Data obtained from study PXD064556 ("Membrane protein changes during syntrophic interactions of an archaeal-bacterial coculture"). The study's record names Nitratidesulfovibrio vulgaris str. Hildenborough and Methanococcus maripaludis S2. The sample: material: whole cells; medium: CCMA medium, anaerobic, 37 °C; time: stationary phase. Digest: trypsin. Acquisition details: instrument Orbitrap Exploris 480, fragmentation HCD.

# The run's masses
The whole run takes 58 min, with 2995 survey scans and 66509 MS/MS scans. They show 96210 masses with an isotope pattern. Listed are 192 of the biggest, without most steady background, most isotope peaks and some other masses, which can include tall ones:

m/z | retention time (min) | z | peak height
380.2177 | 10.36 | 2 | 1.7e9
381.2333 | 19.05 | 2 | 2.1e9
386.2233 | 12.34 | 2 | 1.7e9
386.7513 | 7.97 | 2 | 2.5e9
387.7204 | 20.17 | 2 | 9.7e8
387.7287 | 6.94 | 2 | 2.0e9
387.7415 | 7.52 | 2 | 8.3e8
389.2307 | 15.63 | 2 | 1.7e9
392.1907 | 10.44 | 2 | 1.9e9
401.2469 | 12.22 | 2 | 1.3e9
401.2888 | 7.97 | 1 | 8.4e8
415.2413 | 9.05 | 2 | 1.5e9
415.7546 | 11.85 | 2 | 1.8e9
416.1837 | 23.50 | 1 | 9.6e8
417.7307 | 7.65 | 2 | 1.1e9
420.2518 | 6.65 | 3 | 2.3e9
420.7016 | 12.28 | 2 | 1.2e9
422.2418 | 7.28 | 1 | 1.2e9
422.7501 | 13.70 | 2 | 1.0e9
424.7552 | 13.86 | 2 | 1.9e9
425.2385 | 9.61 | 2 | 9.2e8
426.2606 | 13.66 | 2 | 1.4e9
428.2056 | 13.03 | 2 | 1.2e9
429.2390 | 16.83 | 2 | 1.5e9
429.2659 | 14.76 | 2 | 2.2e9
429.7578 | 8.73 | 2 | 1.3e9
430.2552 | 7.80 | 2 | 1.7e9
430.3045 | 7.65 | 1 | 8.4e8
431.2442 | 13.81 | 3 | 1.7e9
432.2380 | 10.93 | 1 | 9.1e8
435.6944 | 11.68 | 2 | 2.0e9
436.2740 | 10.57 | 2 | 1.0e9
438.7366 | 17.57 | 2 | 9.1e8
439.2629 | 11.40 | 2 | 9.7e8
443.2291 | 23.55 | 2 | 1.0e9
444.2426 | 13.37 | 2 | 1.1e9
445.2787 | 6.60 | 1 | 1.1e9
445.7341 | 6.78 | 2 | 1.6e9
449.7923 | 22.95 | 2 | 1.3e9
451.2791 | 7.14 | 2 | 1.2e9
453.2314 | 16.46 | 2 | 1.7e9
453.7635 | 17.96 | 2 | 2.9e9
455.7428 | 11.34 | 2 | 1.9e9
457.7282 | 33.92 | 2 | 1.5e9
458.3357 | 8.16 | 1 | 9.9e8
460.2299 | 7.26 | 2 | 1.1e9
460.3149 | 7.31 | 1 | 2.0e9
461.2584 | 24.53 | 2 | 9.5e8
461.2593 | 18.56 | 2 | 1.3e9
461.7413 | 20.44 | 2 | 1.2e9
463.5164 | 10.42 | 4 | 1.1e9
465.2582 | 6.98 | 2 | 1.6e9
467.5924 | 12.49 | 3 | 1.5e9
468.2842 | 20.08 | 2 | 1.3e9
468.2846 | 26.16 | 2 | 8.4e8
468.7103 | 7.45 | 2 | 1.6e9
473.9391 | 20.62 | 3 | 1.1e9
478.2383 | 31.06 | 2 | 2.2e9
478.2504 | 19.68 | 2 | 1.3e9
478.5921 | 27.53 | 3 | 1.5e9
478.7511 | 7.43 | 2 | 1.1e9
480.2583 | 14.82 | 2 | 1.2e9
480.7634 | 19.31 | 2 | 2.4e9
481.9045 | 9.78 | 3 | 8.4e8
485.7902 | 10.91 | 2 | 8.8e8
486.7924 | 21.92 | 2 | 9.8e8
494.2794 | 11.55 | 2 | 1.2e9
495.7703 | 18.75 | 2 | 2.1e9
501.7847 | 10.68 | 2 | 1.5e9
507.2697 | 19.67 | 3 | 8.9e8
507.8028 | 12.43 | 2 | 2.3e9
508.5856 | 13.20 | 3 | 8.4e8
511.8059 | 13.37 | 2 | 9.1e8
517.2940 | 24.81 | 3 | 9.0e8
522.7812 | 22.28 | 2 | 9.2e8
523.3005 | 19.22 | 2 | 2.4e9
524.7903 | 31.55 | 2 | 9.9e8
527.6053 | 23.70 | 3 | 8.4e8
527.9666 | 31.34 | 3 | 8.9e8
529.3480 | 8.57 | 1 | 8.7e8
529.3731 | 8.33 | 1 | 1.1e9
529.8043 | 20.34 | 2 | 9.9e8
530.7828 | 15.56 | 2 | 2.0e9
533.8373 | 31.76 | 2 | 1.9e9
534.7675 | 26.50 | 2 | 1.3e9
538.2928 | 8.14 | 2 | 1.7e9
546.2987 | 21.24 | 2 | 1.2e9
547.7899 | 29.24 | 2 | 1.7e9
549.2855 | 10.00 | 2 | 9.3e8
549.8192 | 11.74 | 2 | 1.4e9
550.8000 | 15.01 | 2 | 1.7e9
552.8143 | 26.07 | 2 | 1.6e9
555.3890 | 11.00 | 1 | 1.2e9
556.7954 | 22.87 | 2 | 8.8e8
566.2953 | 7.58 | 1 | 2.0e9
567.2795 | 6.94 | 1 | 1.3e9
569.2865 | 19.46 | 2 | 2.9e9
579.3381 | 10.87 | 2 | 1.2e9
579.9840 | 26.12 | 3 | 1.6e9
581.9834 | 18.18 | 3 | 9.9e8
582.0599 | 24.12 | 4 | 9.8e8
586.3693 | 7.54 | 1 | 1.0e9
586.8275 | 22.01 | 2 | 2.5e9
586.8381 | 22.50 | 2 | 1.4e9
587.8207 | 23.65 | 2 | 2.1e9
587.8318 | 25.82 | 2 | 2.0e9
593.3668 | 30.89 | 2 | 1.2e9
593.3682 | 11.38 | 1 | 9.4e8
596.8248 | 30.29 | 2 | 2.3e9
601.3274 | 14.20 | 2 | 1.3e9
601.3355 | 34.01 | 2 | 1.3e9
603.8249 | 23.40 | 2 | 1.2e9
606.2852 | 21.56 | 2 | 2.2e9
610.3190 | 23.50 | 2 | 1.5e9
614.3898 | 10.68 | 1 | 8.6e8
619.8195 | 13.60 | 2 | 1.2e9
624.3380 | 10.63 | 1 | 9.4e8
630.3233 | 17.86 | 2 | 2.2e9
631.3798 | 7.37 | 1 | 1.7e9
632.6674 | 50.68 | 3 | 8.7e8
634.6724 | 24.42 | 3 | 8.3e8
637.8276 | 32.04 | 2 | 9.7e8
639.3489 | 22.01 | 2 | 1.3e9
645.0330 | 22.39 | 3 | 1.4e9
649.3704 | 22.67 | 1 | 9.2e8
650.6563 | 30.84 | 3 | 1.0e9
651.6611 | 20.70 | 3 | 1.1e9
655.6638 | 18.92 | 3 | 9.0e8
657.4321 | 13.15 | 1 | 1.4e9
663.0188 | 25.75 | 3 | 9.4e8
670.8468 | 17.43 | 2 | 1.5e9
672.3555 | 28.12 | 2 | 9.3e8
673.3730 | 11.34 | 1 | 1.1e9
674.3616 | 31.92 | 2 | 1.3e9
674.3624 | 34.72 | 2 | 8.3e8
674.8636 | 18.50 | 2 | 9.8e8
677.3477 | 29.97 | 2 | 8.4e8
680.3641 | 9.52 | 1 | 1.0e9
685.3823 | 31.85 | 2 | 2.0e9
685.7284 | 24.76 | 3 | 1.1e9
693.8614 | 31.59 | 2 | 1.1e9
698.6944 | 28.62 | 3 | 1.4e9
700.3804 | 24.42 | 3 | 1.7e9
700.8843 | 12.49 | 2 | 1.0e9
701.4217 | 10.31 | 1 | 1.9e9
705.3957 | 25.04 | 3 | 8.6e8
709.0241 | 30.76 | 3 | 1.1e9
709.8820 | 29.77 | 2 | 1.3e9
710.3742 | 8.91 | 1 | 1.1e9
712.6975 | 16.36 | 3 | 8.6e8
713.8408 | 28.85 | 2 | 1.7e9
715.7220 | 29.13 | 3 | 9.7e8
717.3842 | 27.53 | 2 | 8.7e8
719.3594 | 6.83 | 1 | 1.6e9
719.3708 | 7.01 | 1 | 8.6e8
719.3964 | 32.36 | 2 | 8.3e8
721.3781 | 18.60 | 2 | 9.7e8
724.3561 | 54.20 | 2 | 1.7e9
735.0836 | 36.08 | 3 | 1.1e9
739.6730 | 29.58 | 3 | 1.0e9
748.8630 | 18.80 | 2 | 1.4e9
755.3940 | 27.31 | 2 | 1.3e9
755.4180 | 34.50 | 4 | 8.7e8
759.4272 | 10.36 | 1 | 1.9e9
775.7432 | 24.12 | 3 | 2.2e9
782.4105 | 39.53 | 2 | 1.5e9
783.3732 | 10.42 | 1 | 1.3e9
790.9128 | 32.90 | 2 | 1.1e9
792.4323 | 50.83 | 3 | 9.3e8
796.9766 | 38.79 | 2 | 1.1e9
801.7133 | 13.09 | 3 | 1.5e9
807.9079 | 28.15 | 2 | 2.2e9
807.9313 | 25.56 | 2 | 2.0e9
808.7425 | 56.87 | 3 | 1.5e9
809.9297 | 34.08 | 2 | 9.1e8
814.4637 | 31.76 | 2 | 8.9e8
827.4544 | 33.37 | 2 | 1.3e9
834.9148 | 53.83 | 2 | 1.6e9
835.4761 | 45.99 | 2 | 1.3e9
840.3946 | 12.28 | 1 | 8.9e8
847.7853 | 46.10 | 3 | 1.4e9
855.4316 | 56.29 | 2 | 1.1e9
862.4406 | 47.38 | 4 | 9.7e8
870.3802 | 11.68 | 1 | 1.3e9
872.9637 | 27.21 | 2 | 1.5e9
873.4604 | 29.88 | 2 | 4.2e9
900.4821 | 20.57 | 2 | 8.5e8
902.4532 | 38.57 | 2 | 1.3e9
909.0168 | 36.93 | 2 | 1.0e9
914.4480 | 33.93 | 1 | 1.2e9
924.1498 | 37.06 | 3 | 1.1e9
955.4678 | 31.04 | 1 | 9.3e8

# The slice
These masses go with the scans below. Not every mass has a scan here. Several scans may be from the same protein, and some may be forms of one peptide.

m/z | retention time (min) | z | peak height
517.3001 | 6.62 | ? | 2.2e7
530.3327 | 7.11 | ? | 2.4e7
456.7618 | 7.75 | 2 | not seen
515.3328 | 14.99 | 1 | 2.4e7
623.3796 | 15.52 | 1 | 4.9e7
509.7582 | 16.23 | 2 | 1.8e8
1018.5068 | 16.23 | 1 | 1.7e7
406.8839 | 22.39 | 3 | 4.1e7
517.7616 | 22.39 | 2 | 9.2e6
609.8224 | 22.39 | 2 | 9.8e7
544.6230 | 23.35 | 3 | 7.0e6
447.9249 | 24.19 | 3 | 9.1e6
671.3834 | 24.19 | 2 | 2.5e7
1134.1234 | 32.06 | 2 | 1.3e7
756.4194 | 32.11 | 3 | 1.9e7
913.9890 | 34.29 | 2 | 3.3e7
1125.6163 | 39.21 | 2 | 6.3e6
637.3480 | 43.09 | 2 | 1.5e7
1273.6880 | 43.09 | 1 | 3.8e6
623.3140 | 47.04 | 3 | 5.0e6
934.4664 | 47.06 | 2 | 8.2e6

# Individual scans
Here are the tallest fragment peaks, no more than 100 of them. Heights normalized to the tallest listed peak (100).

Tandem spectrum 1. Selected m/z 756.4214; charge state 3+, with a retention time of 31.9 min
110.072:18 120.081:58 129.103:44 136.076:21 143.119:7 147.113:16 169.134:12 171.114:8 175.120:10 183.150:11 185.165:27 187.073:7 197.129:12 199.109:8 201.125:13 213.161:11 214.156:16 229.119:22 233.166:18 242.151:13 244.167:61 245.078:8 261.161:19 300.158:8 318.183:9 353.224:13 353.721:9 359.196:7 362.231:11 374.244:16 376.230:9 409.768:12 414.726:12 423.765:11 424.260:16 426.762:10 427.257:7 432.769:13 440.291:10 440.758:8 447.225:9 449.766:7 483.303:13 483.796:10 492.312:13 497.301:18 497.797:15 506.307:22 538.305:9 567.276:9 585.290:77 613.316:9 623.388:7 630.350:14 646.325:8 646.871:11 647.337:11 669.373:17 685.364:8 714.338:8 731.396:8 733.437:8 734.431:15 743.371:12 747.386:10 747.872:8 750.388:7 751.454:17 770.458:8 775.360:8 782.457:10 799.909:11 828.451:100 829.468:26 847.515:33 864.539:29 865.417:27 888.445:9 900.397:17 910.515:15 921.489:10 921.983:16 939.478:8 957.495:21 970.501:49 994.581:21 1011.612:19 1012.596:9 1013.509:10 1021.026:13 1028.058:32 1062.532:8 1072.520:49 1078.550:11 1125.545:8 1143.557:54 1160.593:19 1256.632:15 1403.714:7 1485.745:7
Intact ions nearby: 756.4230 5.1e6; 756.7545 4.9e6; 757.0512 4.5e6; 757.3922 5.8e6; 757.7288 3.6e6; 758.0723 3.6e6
Fragment assignments: 120.08: immonium F; 129.10: y1-18; 147.11: y1; 169.13: internal PV-28; 171.11: internal PT-28; 185.17: internal VI-28; 187.07: internal AD; 197.13: internal PV; 199.11: internal PT; 213.16: internal VI; 214.16: a2; 233.17: internal IF-28; 242.15: b2; 244.17: y2; 245.08: internal DE; 261.16: internal IF; 300.16: internal LAD; 318.18: b6-17^2; 359.20: y3; 374.24: internal IFL; 376.23: b7^2; 414.73: y8^2; 423.77: b8-18^2; 424.26: b4-17; 432.77: b8^2; 447.23: internal FLAD; 497.30: b9-18^2; 497.80: b9-17^2; 506.31: b9^2; 538.31: b5-17; 585.29: internal PTGTLD; 613.32: y6-17; 630.35: y6; 646.87: b12-18^2; 731.40: y7; 733.44: b7-18; 734.43: b7-17; 750.39: y14-17^2; 751.45: b7; 828.45: y8; 847.52: b8-17; 864.54: b8; 939.48: y9-18; 957.50: y9; 994.58: b9-17; 1011.61: b9; 1072.52: y10; 1125.55: y11-18; 1143.56: y11; 1256.63: y12; 1403.71: y13
First choice: QIAKNPVIFLADEPTGTLDPK
Conf.: 99%
From: Methyl coenzyme M reductase, component A2 (atwA, Q6LZK7, Methanococcus maripaludis)
Likely interfering peptide: LDTPIMIGHMSYGALSLNAHK (3+, m/z 757.06): 229.12: b2; 669.37: y6; 782.46: y7; 910.52: y9; 1485.75: y14

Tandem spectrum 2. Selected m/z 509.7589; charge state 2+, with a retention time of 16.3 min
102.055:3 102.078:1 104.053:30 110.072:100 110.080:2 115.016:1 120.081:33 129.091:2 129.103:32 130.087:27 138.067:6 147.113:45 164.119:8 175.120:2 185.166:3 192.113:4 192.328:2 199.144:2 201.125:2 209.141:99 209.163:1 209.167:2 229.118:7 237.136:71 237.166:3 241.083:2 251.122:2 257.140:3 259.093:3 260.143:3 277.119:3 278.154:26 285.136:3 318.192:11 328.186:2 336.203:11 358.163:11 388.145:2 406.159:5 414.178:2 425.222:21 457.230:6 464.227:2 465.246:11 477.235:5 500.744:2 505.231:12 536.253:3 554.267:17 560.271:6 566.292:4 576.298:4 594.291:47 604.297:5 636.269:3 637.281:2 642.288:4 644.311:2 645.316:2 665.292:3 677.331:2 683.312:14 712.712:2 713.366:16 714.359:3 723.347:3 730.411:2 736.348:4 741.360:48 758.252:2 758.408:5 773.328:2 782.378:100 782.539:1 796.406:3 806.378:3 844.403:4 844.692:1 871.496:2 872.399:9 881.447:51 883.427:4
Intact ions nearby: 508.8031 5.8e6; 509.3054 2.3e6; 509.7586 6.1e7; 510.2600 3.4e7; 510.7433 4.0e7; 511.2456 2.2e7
Fragment assignments: 102.06: immonium E; 104.05: immonium M; 110.07: immonium H; 120.08: immonium F; 129.10: y1-18; 130.09: y1-17; 147.11: y1; 199.14: internal VV; 201.13: internal VE-28; 209.14: a2; 229.12: internal VE; 237.14: b2; 241.08: internal EE-18; 259.09: internal EE; 260.14: y2-18; 277.12: internal EF; 278.15: y2; 318.19: b3-18; 328.19: internal VVE; 336.20: b3; 358.16: internal VEE; 406.16: internal EEF; 425.22: y3; 457.23: internal VVEE; 465.25: b4; 505.23: internal VEEF; 536.25: y4-18; 554.27: y4; 566.29: a5; 594.29: b5; 683.31: y5; 713.37: a6; 723.35: b6-18; 741.36: b6; 782.38: y6; 844.40: a7; 872.40: b7; 881.45: y7
First choice: HVVEEFMK
Conf.: 99%
From: Methyl coenzyme M reductase, component A2 (atwA, Q6LZK7, Methanococcus maripaludis)

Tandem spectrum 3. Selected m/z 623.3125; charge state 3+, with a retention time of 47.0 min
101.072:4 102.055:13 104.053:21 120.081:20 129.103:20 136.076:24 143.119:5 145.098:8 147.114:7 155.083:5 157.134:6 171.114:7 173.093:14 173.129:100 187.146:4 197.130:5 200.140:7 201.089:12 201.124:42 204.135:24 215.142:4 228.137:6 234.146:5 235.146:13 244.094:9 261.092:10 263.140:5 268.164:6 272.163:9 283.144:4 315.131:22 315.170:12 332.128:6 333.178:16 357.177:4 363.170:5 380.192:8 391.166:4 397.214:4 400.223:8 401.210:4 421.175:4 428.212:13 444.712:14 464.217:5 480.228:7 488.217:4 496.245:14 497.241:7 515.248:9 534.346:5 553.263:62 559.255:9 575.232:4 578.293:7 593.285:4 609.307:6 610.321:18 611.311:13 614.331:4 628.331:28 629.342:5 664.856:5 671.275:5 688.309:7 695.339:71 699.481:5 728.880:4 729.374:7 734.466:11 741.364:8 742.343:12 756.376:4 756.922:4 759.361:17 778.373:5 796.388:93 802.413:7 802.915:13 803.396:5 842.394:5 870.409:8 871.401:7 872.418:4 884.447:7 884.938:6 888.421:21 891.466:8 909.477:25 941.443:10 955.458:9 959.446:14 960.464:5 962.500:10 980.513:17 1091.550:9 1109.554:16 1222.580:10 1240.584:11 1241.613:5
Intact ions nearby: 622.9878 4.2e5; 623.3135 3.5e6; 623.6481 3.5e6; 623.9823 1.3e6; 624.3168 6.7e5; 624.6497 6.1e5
Fragment assignments: 102.06: immonium E; 104.05: immonium M; 129.10: y1-18; 136.08: immonium Y; 143.12: internal VA-28; 145.10: internal TA-28; 147.11: y1; 155.08: internal TA-18; 171.11: internal VA; 173.09: internal TA; 173.13: a2; 187.15: internal LT-28; 197.13: internal LT-18; 200.14: internal NI-28; 201.09: internal AE; 201.12: b2; 204.14: y2; 215.14: internal LT; 228.14: internal NI; 244.09: internal EN; 261.09: internal ME; 272.16: b3; 315.13: internal AEN; 315.17: y3-18; 332.13: internal MEA; 333.18: y3; 357.18: internal ENI; 363.17: internal AAGY; 401.21: b4; 421.18: internal AGYE; 488.22: internal ENIM; 496.25: y4; 497.24: b5-18; 515.25: b5; 553.26: y5; 610.32: b6-18; 611.31: b6-17; 628.33: b6; 695.34: y7; 741.36: b7-18; 742.34: b7-17; 759.36: b7; 778.37: y8-18; 796.39: y8; 870.41: b8-18; 871.40: b8-17; 888.42: b8; 891.47: y9-18; 909.48: y9; 941.44: b9-18; 959.45: b9; 962.50: y10-18; 980.51: y10; 1091.55: y11-18; 1109.55: y11; 1222.58: y12-18; 1240.58: y12
First choice: TVAENIMEALTAAGYEGK
Conf.: 99%
From: Methyl coenzyme M reductase, component A2 (atwA, Q6LZK7, Methanococcus maripaludis)

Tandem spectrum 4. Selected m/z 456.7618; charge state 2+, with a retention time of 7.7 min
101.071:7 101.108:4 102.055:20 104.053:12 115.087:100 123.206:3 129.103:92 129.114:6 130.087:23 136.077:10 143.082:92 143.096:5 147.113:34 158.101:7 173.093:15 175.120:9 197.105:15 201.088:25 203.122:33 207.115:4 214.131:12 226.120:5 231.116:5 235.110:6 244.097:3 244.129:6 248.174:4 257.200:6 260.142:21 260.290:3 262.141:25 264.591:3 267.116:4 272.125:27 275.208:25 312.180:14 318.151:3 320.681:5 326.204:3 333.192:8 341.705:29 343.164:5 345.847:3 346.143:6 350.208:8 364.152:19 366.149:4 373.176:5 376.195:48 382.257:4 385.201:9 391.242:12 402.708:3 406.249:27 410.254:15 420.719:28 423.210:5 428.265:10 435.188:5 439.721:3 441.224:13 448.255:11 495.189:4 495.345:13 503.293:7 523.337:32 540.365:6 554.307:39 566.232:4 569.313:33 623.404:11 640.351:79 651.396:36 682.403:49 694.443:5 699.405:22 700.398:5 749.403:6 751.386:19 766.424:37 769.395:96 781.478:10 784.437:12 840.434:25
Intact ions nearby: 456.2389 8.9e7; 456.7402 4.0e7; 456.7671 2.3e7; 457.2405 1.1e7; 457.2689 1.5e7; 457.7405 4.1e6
Fragment assignments: 101.11: immonium K; 102.06: immonium E; 104.05: immonium M; 129.11: immonium R; 175.12: y1; 203.12: a2; 231.12: b2; 312.18: y2; 333.19: y5-17^2; 341.71: y5^2; 391.24: y6^2; 423.21: y3-18; 441.22: y3; 448.26: parent-17^2; 554.31: y4; 682.40: y5; 781.48: y6
First choice: MVKLEHR
Conf.: 99%
From: Methyl coenzyme M reductase, component A2 (atwA, Q6LZK7, Methanococcus maripaludis)
Likely interfering peptide: AAEAYMKK (2+, m/z 456.24): 143.08: b2; 147.11: y1; 272.13: b3; 275.21: y2; 343.16: b4; 406.25: y3; 569.31: y4; 640.35: y5; 769.40: y6; 840.43: y7

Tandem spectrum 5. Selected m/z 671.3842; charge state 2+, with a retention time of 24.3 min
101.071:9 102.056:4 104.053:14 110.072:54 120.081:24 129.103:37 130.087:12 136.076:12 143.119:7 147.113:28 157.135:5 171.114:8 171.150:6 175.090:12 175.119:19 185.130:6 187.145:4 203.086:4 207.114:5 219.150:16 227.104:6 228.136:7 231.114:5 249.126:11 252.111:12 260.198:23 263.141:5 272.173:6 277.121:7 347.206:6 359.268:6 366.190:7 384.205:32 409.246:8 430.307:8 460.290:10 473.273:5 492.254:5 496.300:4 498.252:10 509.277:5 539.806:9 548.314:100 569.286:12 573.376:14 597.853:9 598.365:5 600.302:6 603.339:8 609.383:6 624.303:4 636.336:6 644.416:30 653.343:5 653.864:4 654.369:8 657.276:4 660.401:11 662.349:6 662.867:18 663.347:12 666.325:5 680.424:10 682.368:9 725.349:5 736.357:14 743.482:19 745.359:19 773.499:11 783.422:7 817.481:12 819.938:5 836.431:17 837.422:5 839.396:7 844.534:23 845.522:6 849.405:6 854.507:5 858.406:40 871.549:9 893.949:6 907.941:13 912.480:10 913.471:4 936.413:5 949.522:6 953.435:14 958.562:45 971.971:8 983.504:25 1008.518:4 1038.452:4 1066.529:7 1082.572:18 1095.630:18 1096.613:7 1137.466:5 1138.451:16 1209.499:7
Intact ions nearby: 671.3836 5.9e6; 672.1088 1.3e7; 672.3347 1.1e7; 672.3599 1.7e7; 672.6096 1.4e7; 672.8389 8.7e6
Fragment assignments: 102.06: immonium E; 110.07: immonium H; 120.08: immonium F; 129.10: y1-18; 130.09: y1-17; 147.11: y1; 157.14: internal AL-28; 185.13: internal AL; 219.15: a2; 252.11: internal HN; 260.20: y2; 359.27: y3; 366.19: b3-18; 384.21: b3; 430.31: y4; 492.25: b9^2; 498.25: b4; 539.81: y10-17^2; 548.31: y10^2; 569.29: b5; 597.85: y11^2; 660.40: y6; 662.87: parent-17^2; 682.37: b6; 783.42: b7; 844.53: y8; 912.48: b8; 958.56: y9; 983.50: b9; 1082.57: b10; 1095.63: y10
First choice: FVHNALTEAVIK
Conf.: 99%
From: Methyl coenzyme M reductase, component A2 (atwA, Q6LZK7, Methanococcus maripaludis)
Likely interfering peptide: AVIDAHAKHEGDTGSPEVQVALLTAR (4+, m/z 672.11): 171.11: b2; 175.12: y1; 347.21: y3; 460.29: y4; 573.38: y5; 644.42: y6; 743.48: y7

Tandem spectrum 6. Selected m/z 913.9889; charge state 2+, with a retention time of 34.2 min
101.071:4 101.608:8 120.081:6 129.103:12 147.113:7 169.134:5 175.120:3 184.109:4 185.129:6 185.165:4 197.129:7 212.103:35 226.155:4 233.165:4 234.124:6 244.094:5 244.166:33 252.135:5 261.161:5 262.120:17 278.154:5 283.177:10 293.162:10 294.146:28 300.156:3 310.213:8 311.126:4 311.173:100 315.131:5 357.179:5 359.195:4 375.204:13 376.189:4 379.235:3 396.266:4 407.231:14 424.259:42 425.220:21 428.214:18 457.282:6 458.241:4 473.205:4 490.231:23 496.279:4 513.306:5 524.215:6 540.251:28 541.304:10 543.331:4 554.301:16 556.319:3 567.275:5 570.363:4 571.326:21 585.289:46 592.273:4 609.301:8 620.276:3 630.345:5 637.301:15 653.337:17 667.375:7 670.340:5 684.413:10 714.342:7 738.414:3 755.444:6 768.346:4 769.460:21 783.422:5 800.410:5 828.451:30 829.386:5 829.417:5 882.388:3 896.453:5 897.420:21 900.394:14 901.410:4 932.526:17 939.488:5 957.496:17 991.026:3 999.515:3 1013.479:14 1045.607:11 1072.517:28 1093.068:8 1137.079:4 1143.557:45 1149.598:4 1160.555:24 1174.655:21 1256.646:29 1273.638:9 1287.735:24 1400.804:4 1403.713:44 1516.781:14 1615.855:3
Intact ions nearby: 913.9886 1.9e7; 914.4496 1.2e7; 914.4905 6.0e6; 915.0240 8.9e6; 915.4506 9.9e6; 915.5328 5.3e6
Compared with scan 1, this peptide measures about 440.28 Da lighter. Shared peaks include scan 1's y3, y6, y8, y9, y10, y11, y12 and y13. Moved by the same mass: that scan's b7 to 311.17 (b3 here), b8 to 424.26 (b4 here), b9 to 571.33 (b5 here).
Fragment assignments: 120.08: immonium F; 129.10: y1-18; 147.11: y1; 169.13: internal PV-28; 184.11: a2; 185.13: internal LA; 197.13: internal PV; 212.10: b2; 226.16: y2-18; 233.17: internal IF-28; 244.17: y2; 261.16: internal IF; 283.18: a3; 293.16: b3-18; 294.15: b3-17; 300.16: internal LAD; 310.21: internal PVI; 311.17: b3; 357.18: internal PTGT; 359.20: y3; 407.23: b4-17; 424.26: b4; 457.28: internal PVIF; 543.33: a5; 554.30: b5-17; 570.36: internal PVIFL; 571.33: b5; 585.29: internal PTGTLD; 630.35: y6; 667.38: b6-17; 684.41: b6; 738.41: b7-17; 755.44: b7; 828.45: y8; 939.49: y9-18; 957.50: y9; 999.52: b9; 1072.52: y10; 1143.56: y11; 1256.65: y12; 1403.71: y13; 1516.78: y14; 1615.86: y15
First choice: NPVIFLADEPTGTLDPK
Conf.: 99%
From: Methyl coenzyme M reductase, component A2 (atwA, Q6LZK7, Methanococcus maripaludis)

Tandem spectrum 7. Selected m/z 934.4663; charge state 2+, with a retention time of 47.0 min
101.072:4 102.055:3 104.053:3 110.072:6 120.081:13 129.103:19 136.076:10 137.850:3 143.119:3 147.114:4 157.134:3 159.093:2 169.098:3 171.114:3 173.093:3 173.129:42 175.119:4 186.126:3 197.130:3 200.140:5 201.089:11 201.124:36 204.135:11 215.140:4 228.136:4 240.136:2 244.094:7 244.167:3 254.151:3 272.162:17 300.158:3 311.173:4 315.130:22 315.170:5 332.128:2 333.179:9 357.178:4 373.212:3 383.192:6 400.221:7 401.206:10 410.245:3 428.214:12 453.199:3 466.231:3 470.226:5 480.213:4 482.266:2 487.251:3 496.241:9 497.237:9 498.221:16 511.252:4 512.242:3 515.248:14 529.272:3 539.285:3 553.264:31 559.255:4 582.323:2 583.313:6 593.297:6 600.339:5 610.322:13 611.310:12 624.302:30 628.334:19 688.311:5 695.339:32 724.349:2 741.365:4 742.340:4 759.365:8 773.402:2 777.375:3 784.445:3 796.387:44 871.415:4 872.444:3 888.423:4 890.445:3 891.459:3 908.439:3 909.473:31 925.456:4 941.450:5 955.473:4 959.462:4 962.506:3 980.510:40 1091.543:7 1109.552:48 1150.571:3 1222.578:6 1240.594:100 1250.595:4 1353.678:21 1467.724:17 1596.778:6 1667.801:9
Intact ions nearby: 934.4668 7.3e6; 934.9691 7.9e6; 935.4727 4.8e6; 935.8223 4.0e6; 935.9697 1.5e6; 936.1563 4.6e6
Same neutral mass as scan 3, at another charge and at about the same time. Shared peaks include that scan's y4, y5, y7, y8, y9, y10, y11 and y12.
Fragment assignments: 102.06: immonium E; 104.05: immonium M; 129.10: y1-18; 136.08: immonium Y; 143.12: internal VA-28; 147.11: y1; 171.11: internal VA; 173.09: internal TA; 173.13: a2; 186.13: y2-18; 197.13: internal LT-18; 200.14: internal NI-28; 201.09: internal AE; 201.12: b2; 204.14: y2; 215.14: internal LT; 228.14: internal NI; 244.09: internal EN; 244.17: a3; 254.15: b3-18; 272.16: b3; 300.16: internal VAE; 315.13: internal AEN; 315.17: y3-18; 332.13: internal MEA; 333.18: y3; 357.18: internal ENI; 373.21: a4; 383.19: b4-18; 401.21: b4; 428.21: internal AENI; 487.25: a5; 496.24: y4; 497.24: b5-18; 498.22: b5-17; 515.25: b5; 553.26: y5; 600.34: a6; 610.32: b6-18; 611.31: b6-17; 624.30: y6; 628.33: b6; 695.34: y7; 741.37: b7-18; 796.39: y8; 888.42: b8; 891.46: y9-18; 909.47: y9; 925.46: parent-18^2; 941.45: b9-18; 959.46: b9; 962.51: y10-18; 980.51: y10; 1091.54: y11-18; 1109.55: y11; 1222.58: y12-18; 1240.59: y12; 1353.68: y13; 1467.72: y14; 1596.78: y15; 1667.80: y16
First choice: TVAENIMEALTAAGYEGK
Conf.: 99%
From: Methyl coenzyme M reductase, component A2 (atwA, Q6LZK7, Methanococcus maripaludis)

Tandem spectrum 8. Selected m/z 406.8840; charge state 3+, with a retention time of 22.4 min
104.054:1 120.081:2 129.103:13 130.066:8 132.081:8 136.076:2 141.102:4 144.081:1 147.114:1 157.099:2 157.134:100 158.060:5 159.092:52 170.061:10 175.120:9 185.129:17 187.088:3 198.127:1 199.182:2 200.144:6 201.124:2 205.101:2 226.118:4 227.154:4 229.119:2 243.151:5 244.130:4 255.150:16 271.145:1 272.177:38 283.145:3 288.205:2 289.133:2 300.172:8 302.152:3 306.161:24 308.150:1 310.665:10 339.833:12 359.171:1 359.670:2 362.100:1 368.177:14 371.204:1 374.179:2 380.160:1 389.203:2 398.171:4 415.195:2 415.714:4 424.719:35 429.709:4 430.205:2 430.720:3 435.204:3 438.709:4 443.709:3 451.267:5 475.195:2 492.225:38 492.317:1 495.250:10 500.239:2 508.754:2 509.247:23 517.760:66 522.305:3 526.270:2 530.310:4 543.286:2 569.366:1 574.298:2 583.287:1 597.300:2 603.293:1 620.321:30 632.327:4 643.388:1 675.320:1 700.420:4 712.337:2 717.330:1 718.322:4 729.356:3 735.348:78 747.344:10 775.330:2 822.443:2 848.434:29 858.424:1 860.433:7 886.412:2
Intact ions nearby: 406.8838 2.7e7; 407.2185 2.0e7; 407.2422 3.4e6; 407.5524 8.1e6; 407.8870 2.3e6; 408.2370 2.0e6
Fragment assignments: 104.05: immonium M; 157.13: a2; 159.09: immonium W; 175.12: y1; 185.13: b2; 201.12: internal LD-28; 229.12: internal LD; 244.13: internal DK; 272.18: internal IW-28; 289.13: y2-17; 300.17: internal IW; 302.15: y5-17^2; 306.16: y2; 310.67: y5^2; 359.17: y6-18^2; 368.18: y6^2; 415.71: y7-18^2; 424.72: y7^2; 435.20: y3; 475.20: y4-17; 492.23: y4; 508.75: y8-18^2; 509.25: y8-17^2; 517.76: y8^2; 574.30: y9^2; 603.29: y5-17; 620.32: y5; 718.32: y6-17; 735.35: y6; 848.43: y7
First choice: AIWLDKGEMR
Conf.: 99%
From: Methyl coenzyme M reductase, component A2 (atwA, Q6LZK7, Methanococcus maripaludis)

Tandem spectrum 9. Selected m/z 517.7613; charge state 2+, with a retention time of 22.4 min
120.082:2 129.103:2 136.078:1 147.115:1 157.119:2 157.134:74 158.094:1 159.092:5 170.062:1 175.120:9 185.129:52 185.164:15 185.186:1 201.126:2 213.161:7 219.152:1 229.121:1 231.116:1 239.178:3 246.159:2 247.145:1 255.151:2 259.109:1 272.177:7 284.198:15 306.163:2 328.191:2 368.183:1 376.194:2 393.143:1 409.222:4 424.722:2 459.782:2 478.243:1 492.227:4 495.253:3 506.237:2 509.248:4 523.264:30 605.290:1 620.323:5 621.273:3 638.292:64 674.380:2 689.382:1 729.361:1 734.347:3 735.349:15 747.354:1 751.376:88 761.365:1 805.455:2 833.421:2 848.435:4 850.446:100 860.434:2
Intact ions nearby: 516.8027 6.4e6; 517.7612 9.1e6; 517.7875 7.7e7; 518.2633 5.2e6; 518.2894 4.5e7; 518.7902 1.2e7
Compared with scan 8, this peptide measures about 184.12 Da lighter. The two peak together, so the shorter may have broken off the longer in the ion source. Recurring here: scan 8's y1, y2, y4, y5, y6, y6^2, y7 and y7^2.
Fragment assignments: 158.09: y1-17; 159.09: immonium W; 175.12: y1; 272.18: a2; 306.16: y2; 368.18: y6^2; 424.72: y7^2; 492.23: y4; 509.25: parent-17^2; 620.32: y5; 729.36: b6; 735.35: y6; 848.44: y7
First choice: WLDKGEMR
Conf.: 90%
From: Methyl coenzyme M reductase, component A2 (atwA, Q6LZK7, Methanococcus maripaludis)

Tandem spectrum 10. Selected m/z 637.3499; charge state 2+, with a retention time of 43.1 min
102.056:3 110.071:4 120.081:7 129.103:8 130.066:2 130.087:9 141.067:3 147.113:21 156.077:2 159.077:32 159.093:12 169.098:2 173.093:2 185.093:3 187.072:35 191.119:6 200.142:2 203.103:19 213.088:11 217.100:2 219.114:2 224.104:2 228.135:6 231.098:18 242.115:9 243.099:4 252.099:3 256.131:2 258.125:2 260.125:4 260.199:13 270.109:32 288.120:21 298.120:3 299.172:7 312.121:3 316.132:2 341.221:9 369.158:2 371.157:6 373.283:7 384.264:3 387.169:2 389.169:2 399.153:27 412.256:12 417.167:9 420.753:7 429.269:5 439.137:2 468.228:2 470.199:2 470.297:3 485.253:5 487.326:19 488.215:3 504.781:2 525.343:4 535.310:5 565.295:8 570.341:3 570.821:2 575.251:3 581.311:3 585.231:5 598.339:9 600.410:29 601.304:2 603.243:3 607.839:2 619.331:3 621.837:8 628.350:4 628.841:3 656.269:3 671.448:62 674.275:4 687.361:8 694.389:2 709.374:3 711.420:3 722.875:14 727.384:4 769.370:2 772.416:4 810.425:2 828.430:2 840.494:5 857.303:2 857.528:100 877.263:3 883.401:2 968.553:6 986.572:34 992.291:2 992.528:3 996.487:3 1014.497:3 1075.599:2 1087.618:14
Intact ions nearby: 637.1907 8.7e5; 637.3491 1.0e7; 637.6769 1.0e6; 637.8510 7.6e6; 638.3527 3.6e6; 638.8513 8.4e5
Fragment assignments: 102.06: immonium E; 129.10: y1-18; 130.09: y1-17; 147.11: y1; 159.08: a2; 159.09: immonium W; 173.09: internal AT; 187.07: b2; 200.14: internal LN-28; 203.10: internal TE-28; 213.09: internal TE-18; 228.14: internal LN; 231.10: internal TE; 258.13: internal WA; 260.13: a3; 260.20: y2; 270.11: b3-18; 288.12: b3; 298.12: internal EW-18; 299.17: internal ALN; 316.13: internal EW; 341.22: internal LNL; 369.16: internal EWA-18; 373.28: y3; 387.17: internal EWA; 389.17: a4; 399.15: b4-18; 412.26: internal ALNL; 417.17: b4; 420.75: y7-17^2; 429.27: y7^2; 470.30: y4-17; 485.25: internal WALN; 487.33: y4; 488.22: internal ATEW; 535.31: y9-18^2; 570.82: y10-18^2; 575.25: a5; 585.23: b5-18; 600.41: y5; 603.24: b5; 656.27: b6-18; 671.45: y6; 674.28: b6; 840.49: y7-17; 857.53: y7; 883.40: b8-18; 968.55: y8-18; 986.57: y8; 996.49: b9-18; 1014.50: b9; 1087.62: y9
First choice: DATEWALNLIK
Conf.: 99%
From: Methyl coenzyme M reductase, component A2 (atwA, Q6LZK7, Methanococcus maripaludis)

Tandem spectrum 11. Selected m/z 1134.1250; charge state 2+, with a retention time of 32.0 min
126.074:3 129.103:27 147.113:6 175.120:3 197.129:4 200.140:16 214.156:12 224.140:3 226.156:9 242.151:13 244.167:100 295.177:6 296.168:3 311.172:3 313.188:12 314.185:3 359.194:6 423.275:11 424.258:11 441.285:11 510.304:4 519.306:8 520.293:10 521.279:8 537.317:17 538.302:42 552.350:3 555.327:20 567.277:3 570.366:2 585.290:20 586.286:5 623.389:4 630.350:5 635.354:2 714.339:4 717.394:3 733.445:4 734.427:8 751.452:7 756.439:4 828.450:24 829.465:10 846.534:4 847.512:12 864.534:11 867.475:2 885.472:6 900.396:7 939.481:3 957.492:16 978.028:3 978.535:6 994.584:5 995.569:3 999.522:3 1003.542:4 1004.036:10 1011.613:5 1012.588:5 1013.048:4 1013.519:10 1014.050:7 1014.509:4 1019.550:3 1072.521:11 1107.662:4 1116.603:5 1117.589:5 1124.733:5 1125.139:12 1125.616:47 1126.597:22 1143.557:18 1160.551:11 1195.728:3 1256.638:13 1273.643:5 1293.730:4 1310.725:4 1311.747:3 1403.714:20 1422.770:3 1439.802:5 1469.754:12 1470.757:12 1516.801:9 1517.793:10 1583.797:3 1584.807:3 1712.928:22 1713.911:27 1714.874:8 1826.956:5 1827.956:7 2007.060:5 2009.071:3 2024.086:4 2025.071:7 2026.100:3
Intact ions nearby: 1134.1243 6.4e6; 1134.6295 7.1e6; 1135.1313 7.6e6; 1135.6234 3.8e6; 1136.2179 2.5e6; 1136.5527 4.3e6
Same neutral mass as scan 1, at another charge and at about the same time. Shared peaks include scan 1's y3, y6, y8, y9, y10, y11, y12 and y13.
Fragment assignments: 129.10: y1-18; 147.11: y1; 197.13: internal PV; 200.14: internal AK; 214.16: a2; 224.14: b2-18; 226.16: y2-18; 242.15: b2; 244.17: y2; 295.18: b3-18; 311.17: internal NPV; 313.19: b3; 314.19: internal AKN; 359.19: y3; 423.28: b4-18; 424.26: b4-17; 441.29: b4; 537.32: b5-18; 538.30: b5-17; 555.33: b5; 570.37: internal PVIFL; 585.29: internal PTGTLD; 630.35: y6; 635.35: b6-17; 733.45: b7-18; 734.43: b7-17; 751.45: b7; 828.45: y8; 846.53: b8-18; 847.51: b8-17; 864.53: b8; 939.48: y9-18; 957.49: y9; 978.03: y18^2; 978.54: y18^2 iso1; 994.58: b9-17; 1003.54: b19-18^2; 1004.04: b19-17^2; 1011.61: b9; 1072.52: y10; 1107.66: b10-17; 1125.62: parent-17^2; 1143.56: y11; 1195.73: b11; 1256.64: y12; 1293.73: b12-17; 1403.71: y13; 1422.77: b13-17; 1439.80: b13; 1516.80: y14; 1517.79: y14 iso1; 1712.93: y16; 1826.96: y17; 1827.96: y17 iso1; 2007.06: b19-17; 2009.07: y19-17; 2024.09: b19; 2026.10: y19
First choice: QIAKNPVIFLADEPTGTLDPK
Conf.: 99%
From: Methyl coenzyme M reductase, component A2 (atwA, Q6LZK7, Methanococcus maripaludis)

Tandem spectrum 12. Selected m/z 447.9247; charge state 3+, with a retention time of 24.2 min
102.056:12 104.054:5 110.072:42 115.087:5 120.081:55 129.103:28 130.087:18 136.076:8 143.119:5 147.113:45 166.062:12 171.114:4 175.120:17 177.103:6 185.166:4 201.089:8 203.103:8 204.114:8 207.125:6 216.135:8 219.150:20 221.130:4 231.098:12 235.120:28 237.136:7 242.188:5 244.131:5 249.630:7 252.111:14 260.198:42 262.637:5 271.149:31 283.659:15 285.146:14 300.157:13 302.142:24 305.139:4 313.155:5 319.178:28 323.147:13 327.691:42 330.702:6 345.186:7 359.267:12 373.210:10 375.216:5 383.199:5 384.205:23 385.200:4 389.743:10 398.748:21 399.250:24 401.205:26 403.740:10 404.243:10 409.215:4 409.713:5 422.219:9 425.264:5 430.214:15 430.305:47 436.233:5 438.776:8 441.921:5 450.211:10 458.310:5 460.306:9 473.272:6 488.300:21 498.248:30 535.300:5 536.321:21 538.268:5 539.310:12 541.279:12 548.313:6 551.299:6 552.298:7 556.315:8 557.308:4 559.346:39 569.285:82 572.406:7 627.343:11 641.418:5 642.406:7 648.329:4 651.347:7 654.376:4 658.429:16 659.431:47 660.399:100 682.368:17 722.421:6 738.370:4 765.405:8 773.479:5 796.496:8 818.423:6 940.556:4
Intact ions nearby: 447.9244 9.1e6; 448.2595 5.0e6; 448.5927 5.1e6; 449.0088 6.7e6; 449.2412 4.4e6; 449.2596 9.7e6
Same neutral mass as scan 5, at another charge and at about the same time. Recurring here: scan 5's b5, b6, y1, y2, y3, y4, y6 and y10^2.
Fragment assignments: 102.06: immonium E; 110.07: immonium H; 120.08: immonium F; 129.10: y1-18; 130.09: y1-17; 143.12: internal AV-28; 147.11: y1; 171.11: internal AV; 201.09: internal EA; 203.10: internal TE-28; 219.15: a2; 231.10: internal TE; 237.14: internal VH; 242.19: y2-18; 249.63: b4^2; 252.11: internal HN; 260.20: y2; 285.15: b5^2; 300.16: internal EAV; 323.15: internal HNA; 330.70: y6^2; 359.27: y3; 384.21: b3; 401.21: internal TEAV; 422.22: internal VHNA; 430.31: y4; 436.23: internal HNAL; 441.92: parent-18^3; 498.25: b4; 539.31: y10-18^2; 548.31: y10^2; 559.35: y5; 569.29: b5; 654.38: a6; 660.40: y6; 682.37: b6; 765.41: b7-18; 773.48: y7; 940.56: y9-18
First choice: FVHNALTEAVIK
Conf.: 99%
From: Methyl coenzyme M reductase, component A2 (atwA, Q6LZK7, Methanococcus maripaludis)

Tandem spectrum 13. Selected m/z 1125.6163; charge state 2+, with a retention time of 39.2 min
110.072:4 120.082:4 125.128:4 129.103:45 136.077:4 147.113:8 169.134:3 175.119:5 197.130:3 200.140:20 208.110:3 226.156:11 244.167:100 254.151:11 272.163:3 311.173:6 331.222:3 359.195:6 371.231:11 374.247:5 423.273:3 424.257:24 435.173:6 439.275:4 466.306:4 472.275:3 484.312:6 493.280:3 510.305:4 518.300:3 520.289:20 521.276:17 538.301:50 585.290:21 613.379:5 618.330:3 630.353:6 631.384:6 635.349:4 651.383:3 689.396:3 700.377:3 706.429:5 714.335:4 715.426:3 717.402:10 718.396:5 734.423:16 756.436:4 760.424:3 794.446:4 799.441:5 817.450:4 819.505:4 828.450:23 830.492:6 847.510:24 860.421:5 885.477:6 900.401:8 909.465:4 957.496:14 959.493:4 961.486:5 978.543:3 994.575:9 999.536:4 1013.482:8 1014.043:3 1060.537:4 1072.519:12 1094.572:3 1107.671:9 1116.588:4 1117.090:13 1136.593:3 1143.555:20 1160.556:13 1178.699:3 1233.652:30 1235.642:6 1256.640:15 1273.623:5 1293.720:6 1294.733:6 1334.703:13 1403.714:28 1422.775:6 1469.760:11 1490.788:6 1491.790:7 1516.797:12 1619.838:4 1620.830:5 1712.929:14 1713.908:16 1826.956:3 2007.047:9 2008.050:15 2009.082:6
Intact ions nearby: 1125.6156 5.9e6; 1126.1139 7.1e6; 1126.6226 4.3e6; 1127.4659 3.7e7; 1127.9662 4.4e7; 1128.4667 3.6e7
Against scan 11, the neutral mass is about 17.02 Da lighter. The peaks in common include scan 11's y9, y10, y11, y12, y13, y14, y16 and y17. Shifted by that mass: scan 11's b4 to 424.26, b5 to 538.30, b7 to 734.42, b8 to 847.51, b9 to 994.58.
Fragment assignments: 120.08: immonium F; 129.10: y1-18; 147.11: y1; 197.13: a2; 200.14: internal AK; 226.16: y2-18; 244.17: y2; 311.17: internal NPV; 359.20: y3; 374.25: internal IFL; 424.26: b4; 472.28: y4; 510.31: a5; 520.29: b5-18; 521.28: b5-17; 538.30: b5; 585.29: internal PTGTLD; 618.33: b6-17; 630.35: y6; 635.35: b6; 706.43: a7; 717.40: b7-17; 734.42: b7; 760.42: b14^2; 799.44: y15-18^2; 828.45: y8; 830.49: b8-17; 847.51: b8; 957.50: y9; 994.58: b9; 1072.52: y10; 1107.67: b10; 1116.59: parent-18^2; 1117.09: parent-17^2; 1143.56: y11; 1178.70: b11; 1256.64: y12; 1293.72: b12; 1294.73: b12 iso1; 1403.71: y13; 1422.78: b13; 1516.80: y14; 1712.93: y16; 1826.96: y17; 2007.05: b19; 2008.05: b19 iso1; 2009.08: y19-17
First choice: [Gln->pyro-Glu]-QIAKNPVIFLADEPTGTLDPK
Conf.: 99%
From: Methyl coenzyme M reductase, component A2 (atwA, Q6LZK7, Methanococcus maripaludis)
Likely interfering peptide: ATVVLFEGVTPGAVDYSAVVQK (2+, m/z 1125.61): 272.16: b3; 371.23: b4; 484.31: b5; 631.38: b6; 794.45: y7; 817.45: b8; 909.47: y8; 1136.59: y11; 1233.65: y12; 1334.70: y13; 1490.79: y15; 1619.84: b16

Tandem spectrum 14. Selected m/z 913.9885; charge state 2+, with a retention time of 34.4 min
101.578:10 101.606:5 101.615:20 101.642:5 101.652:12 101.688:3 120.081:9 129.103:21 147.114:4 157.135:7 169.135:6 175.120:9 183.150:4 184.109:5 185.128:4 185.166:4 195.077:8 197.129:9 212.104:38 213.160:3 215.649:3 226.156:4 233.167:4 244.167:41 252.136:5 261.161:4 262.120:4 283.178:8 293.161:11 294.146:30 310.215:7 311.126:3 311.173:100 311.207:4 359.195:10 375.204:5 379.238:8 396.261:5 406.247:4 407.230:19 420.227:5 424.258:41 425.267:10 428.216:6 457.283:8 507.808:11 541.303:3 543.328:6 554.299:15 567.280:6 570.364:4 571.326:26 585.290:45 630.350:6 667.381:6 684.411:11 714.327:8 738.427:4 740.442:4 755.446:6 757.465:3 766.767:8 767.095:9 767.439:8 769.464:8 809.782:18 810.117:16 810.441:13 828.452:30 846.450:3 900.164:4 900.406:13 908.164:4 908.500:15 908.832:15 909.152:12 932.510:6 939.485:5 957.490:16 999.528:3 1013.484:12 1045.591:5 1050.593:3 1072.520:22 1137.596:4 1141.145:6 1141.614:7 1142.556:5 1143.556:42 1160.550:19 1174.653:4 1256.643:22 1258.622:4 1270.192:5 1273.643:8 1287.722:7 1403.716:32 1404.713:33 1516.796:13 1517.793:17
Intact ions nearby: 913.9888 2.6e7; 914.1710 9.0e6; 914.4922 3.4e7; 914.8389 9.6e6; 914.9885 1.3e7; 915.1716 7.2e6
The same precursor as scan 6 and at about the same time. The peaks in common include scan 6's y6, y8, y9, y10, y11, y12, y13 and y14.
Fragment assignments: 120.08: immonium F; 129.10: y1-18; 147.11: y1; 157.14: internal LA-28; 169.14: internal PV-28; 184.11: a2; 185.13: internal LA; 185.17: internal VI-28; 195.08: b2-17; 197.13: internal PV; 212.10: b2; 213.16: internal VI; 226.16: y2-18; 233.17: internal IF-28; 244.17: y2; 261.16: internal IF; 283.18: a3; 293.16: b3-18; 294.15: b3-17; 310.22: internal PVI; 311.17: b3; 359.20: y3; 396.26: a4; 406.25: b4-18; 407.23: b4-17; 424.26: b4; 457.28: internal PVIF; 543.33: a5; 554.30: b5-17; 570.36: internal PVIFL; 571.33: b5; 585.29: internal PTGTLD; 630.35: y6; 667.38: b6-17; 684.41: b6; 738.43: b7-17; 755.45: b7; 810.44: y8-18; 828.45: y8; 939.49: y9-18; 957.49: y9; 999.53: b9; 1072.52: y10; 1143.56: y11; 1256.64: y12; 1403.72: y13; 1404.71: y13 iso1; 1516.80: y14; 1517.79: y14 iso1
First choice: NPVIFLADEPTGTLDPK
Conf.: 99%
From: Methyl coenzyme M reductase, component A2 (atwA, Q6LZK7, Methanococcus maripaludis)

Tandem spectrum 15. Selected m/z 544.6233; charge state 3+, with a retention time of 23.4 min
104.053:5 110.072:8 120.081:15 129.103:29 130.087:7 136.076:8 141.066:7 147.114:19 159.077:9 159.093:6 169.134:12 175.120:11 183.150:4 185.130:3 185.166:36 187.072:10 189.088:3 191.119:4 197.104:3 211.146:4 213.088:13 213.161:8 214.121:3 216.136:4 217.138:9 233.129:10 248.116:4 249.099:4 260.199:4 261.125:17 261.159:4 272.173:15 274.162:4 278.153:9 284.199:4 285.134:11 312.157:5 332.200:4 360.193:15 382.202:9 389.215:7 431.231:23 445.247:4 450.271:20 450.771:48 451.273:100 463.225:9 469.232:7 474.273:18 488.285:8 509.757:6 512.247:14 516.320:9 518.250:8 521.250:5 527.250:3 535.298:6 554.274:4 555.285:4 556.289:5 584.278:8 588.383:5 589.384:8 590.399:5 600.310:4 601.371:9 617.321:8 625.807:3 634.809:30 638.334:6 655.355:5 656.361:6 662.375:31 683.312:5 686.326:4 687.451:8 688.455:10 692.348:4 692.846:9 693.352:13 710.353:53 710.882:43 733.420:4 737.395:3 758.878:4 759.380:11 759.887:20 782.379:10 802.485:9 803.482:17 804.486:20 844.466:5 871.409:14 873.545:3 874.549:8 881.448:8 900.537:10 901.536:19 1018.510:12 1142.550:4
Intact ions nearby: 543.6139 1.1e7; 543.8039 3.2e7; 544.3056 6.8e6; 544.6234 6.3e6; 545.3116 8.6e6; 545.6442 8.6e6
Compared with scan 2, the neutral mass is about 613.34 Da heavier. Shared peaks include scan 2's y1, y2, y5, y6 and y7.
Fragment assignments: 104.05: immonium M; 110.07: immonium H; 120.08: immonium F; 129.10: y1-18; 130.09: y1-17; 147.11: y1; 185.17: a2; 213.16: b2; 261.13: y2-17; 278.15: y2; 509.76: y8^2; 617.32: y10^2; 683.31: y5; 710.35: y12^2; 759.89: y13^2; 782.38: y6; 881.45: y7; 1018.51: y8
First choice: LVGESKHVVEEFMK
Conf.: 99%
From: Methyl coenzyme M reductase, component A2 (atwA, Q6LZK7, Methanococcus maripaludis)

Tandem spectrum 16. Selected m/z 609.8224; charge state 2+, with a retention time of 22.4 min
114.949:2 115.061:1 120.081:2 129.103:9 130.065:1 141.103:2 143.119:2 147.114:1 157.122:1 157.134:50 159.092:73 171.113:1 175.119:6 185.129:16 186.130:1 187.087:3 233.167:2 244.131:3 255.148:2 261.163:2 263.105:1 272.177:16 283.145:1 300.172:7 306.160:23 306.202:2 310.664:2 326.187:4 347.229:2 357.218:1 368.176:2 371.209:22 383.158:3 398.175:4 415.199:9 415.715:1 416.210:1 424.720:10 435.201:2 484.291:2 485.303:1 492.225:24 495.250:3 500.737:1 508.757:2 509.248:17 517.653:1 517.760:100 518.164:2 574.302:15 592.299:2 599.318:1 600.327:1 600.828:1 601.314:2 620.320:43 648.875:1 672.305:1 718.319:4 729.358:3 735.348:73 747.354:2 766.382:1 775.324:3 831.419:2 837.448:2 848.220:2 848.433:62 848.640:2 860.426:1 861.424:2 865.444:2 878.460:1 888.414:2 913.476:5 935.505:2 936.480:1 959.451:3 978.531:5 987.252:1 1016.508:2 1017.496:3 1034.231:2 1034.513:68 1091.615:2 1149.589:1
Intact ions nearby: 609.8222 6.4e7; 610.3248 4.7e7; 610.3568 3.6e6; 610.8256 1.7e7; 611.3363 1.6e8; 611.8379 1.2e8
Same neutral mass as scan 8, at another charge and at about the same time. Shared peaks include scan 8's y5, y5^2, y6, y6^2, y7, y7^2, y8^2 and y9^2.
Fragment assignments: 157.13: a2; 159.09: immonium W; 175.12: y1; 185.13: b2; 186.13: b2 iso1; 244.13: internal DK; 272.18: internal IW-28; 300.17: internal IW; 306.16: y2; 310.66: y5^2; 368.18: y6^2; 371.21: b3; 415.20: internal WLD; 415.72: y7-18^2; 416.21: y7-17^2; 424.72: y7^2; 435.20: y3; 484.29: b4; 492.23: y4; 508.76: y8-18^2; 509.25: y8-17^2; 517.76: y8^2; 574.30: y9^2; 599.32: b5; 620.32: y5; 718.32: y6-17; 735.35: y6; 848.43: y7; 913.48: b8; 1016.51: y8-18; 1034.51: y8
First choice: AIWLDKGEMR
Conf.: 99%
From: Methyl coenzyme M reductase, component A2 (atwA, Q6LZK7, Methanococcus maripaludis)

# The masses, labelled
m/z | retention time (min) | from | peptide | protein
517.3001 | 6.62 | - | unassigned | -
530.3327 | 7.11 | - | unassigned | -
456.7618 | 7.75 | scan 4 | MVKLEHR | atwA
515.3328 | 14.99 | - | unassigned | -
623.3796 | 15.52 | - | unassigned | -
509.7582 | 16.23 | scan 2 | HVVEEFMK | atwA
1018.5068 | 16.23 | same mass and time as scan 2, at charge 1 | HVVEEFMK | atwA
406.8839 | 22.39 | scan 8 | AIWLDKGEMR | atwA
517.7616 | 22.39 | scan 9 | WLDKGEMR | atwA
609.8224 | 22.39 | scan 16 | AIWLDKGEMR | atwA
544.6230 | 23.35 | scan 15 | LVGESKHVVEEFMK | atwA
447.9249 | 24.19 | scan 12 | FVHNALTEAVIK | atwA
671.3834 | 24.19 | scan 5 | FVHNALTEAVIK | atwA
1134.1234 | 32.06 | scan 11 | QIAKNPVIFLADEPTGTLDPK | atwA
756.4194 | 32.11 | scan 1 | QIAKNPVIFLADEPTGTLDPK | atwA
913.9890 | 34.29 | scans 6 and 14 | NPVIFLADEPTGTLDPK | atwA
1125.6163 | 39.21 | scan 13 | [Gln->pyro-Glu]-QIAKNPVIFLADEPTGTLDPK | atwA
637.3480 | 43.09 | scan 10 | DATEWALNLIK | atwA
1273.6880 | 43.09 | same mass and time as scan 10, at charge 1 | DATEWALNLIK | atwA
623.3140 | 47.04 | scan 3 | TVAENIMEALTAAGYEGK | atwA
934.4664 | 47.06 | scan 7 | TVAENIMEALTAAGYEGK | atwA

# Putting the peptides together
- Scans 1, 2, 3, 4, 5, 6, 7, 8, 9, 10, 11, 12, 13, 14, 15 and 16: 10 peptides of Methyl coenzyme M reductase, component A2 (atwA, Q6LZK7, Methanococcus maripaludis). These scans cover residues 127-162, 183-203, 207-218 and 240-263 of its 531 residues.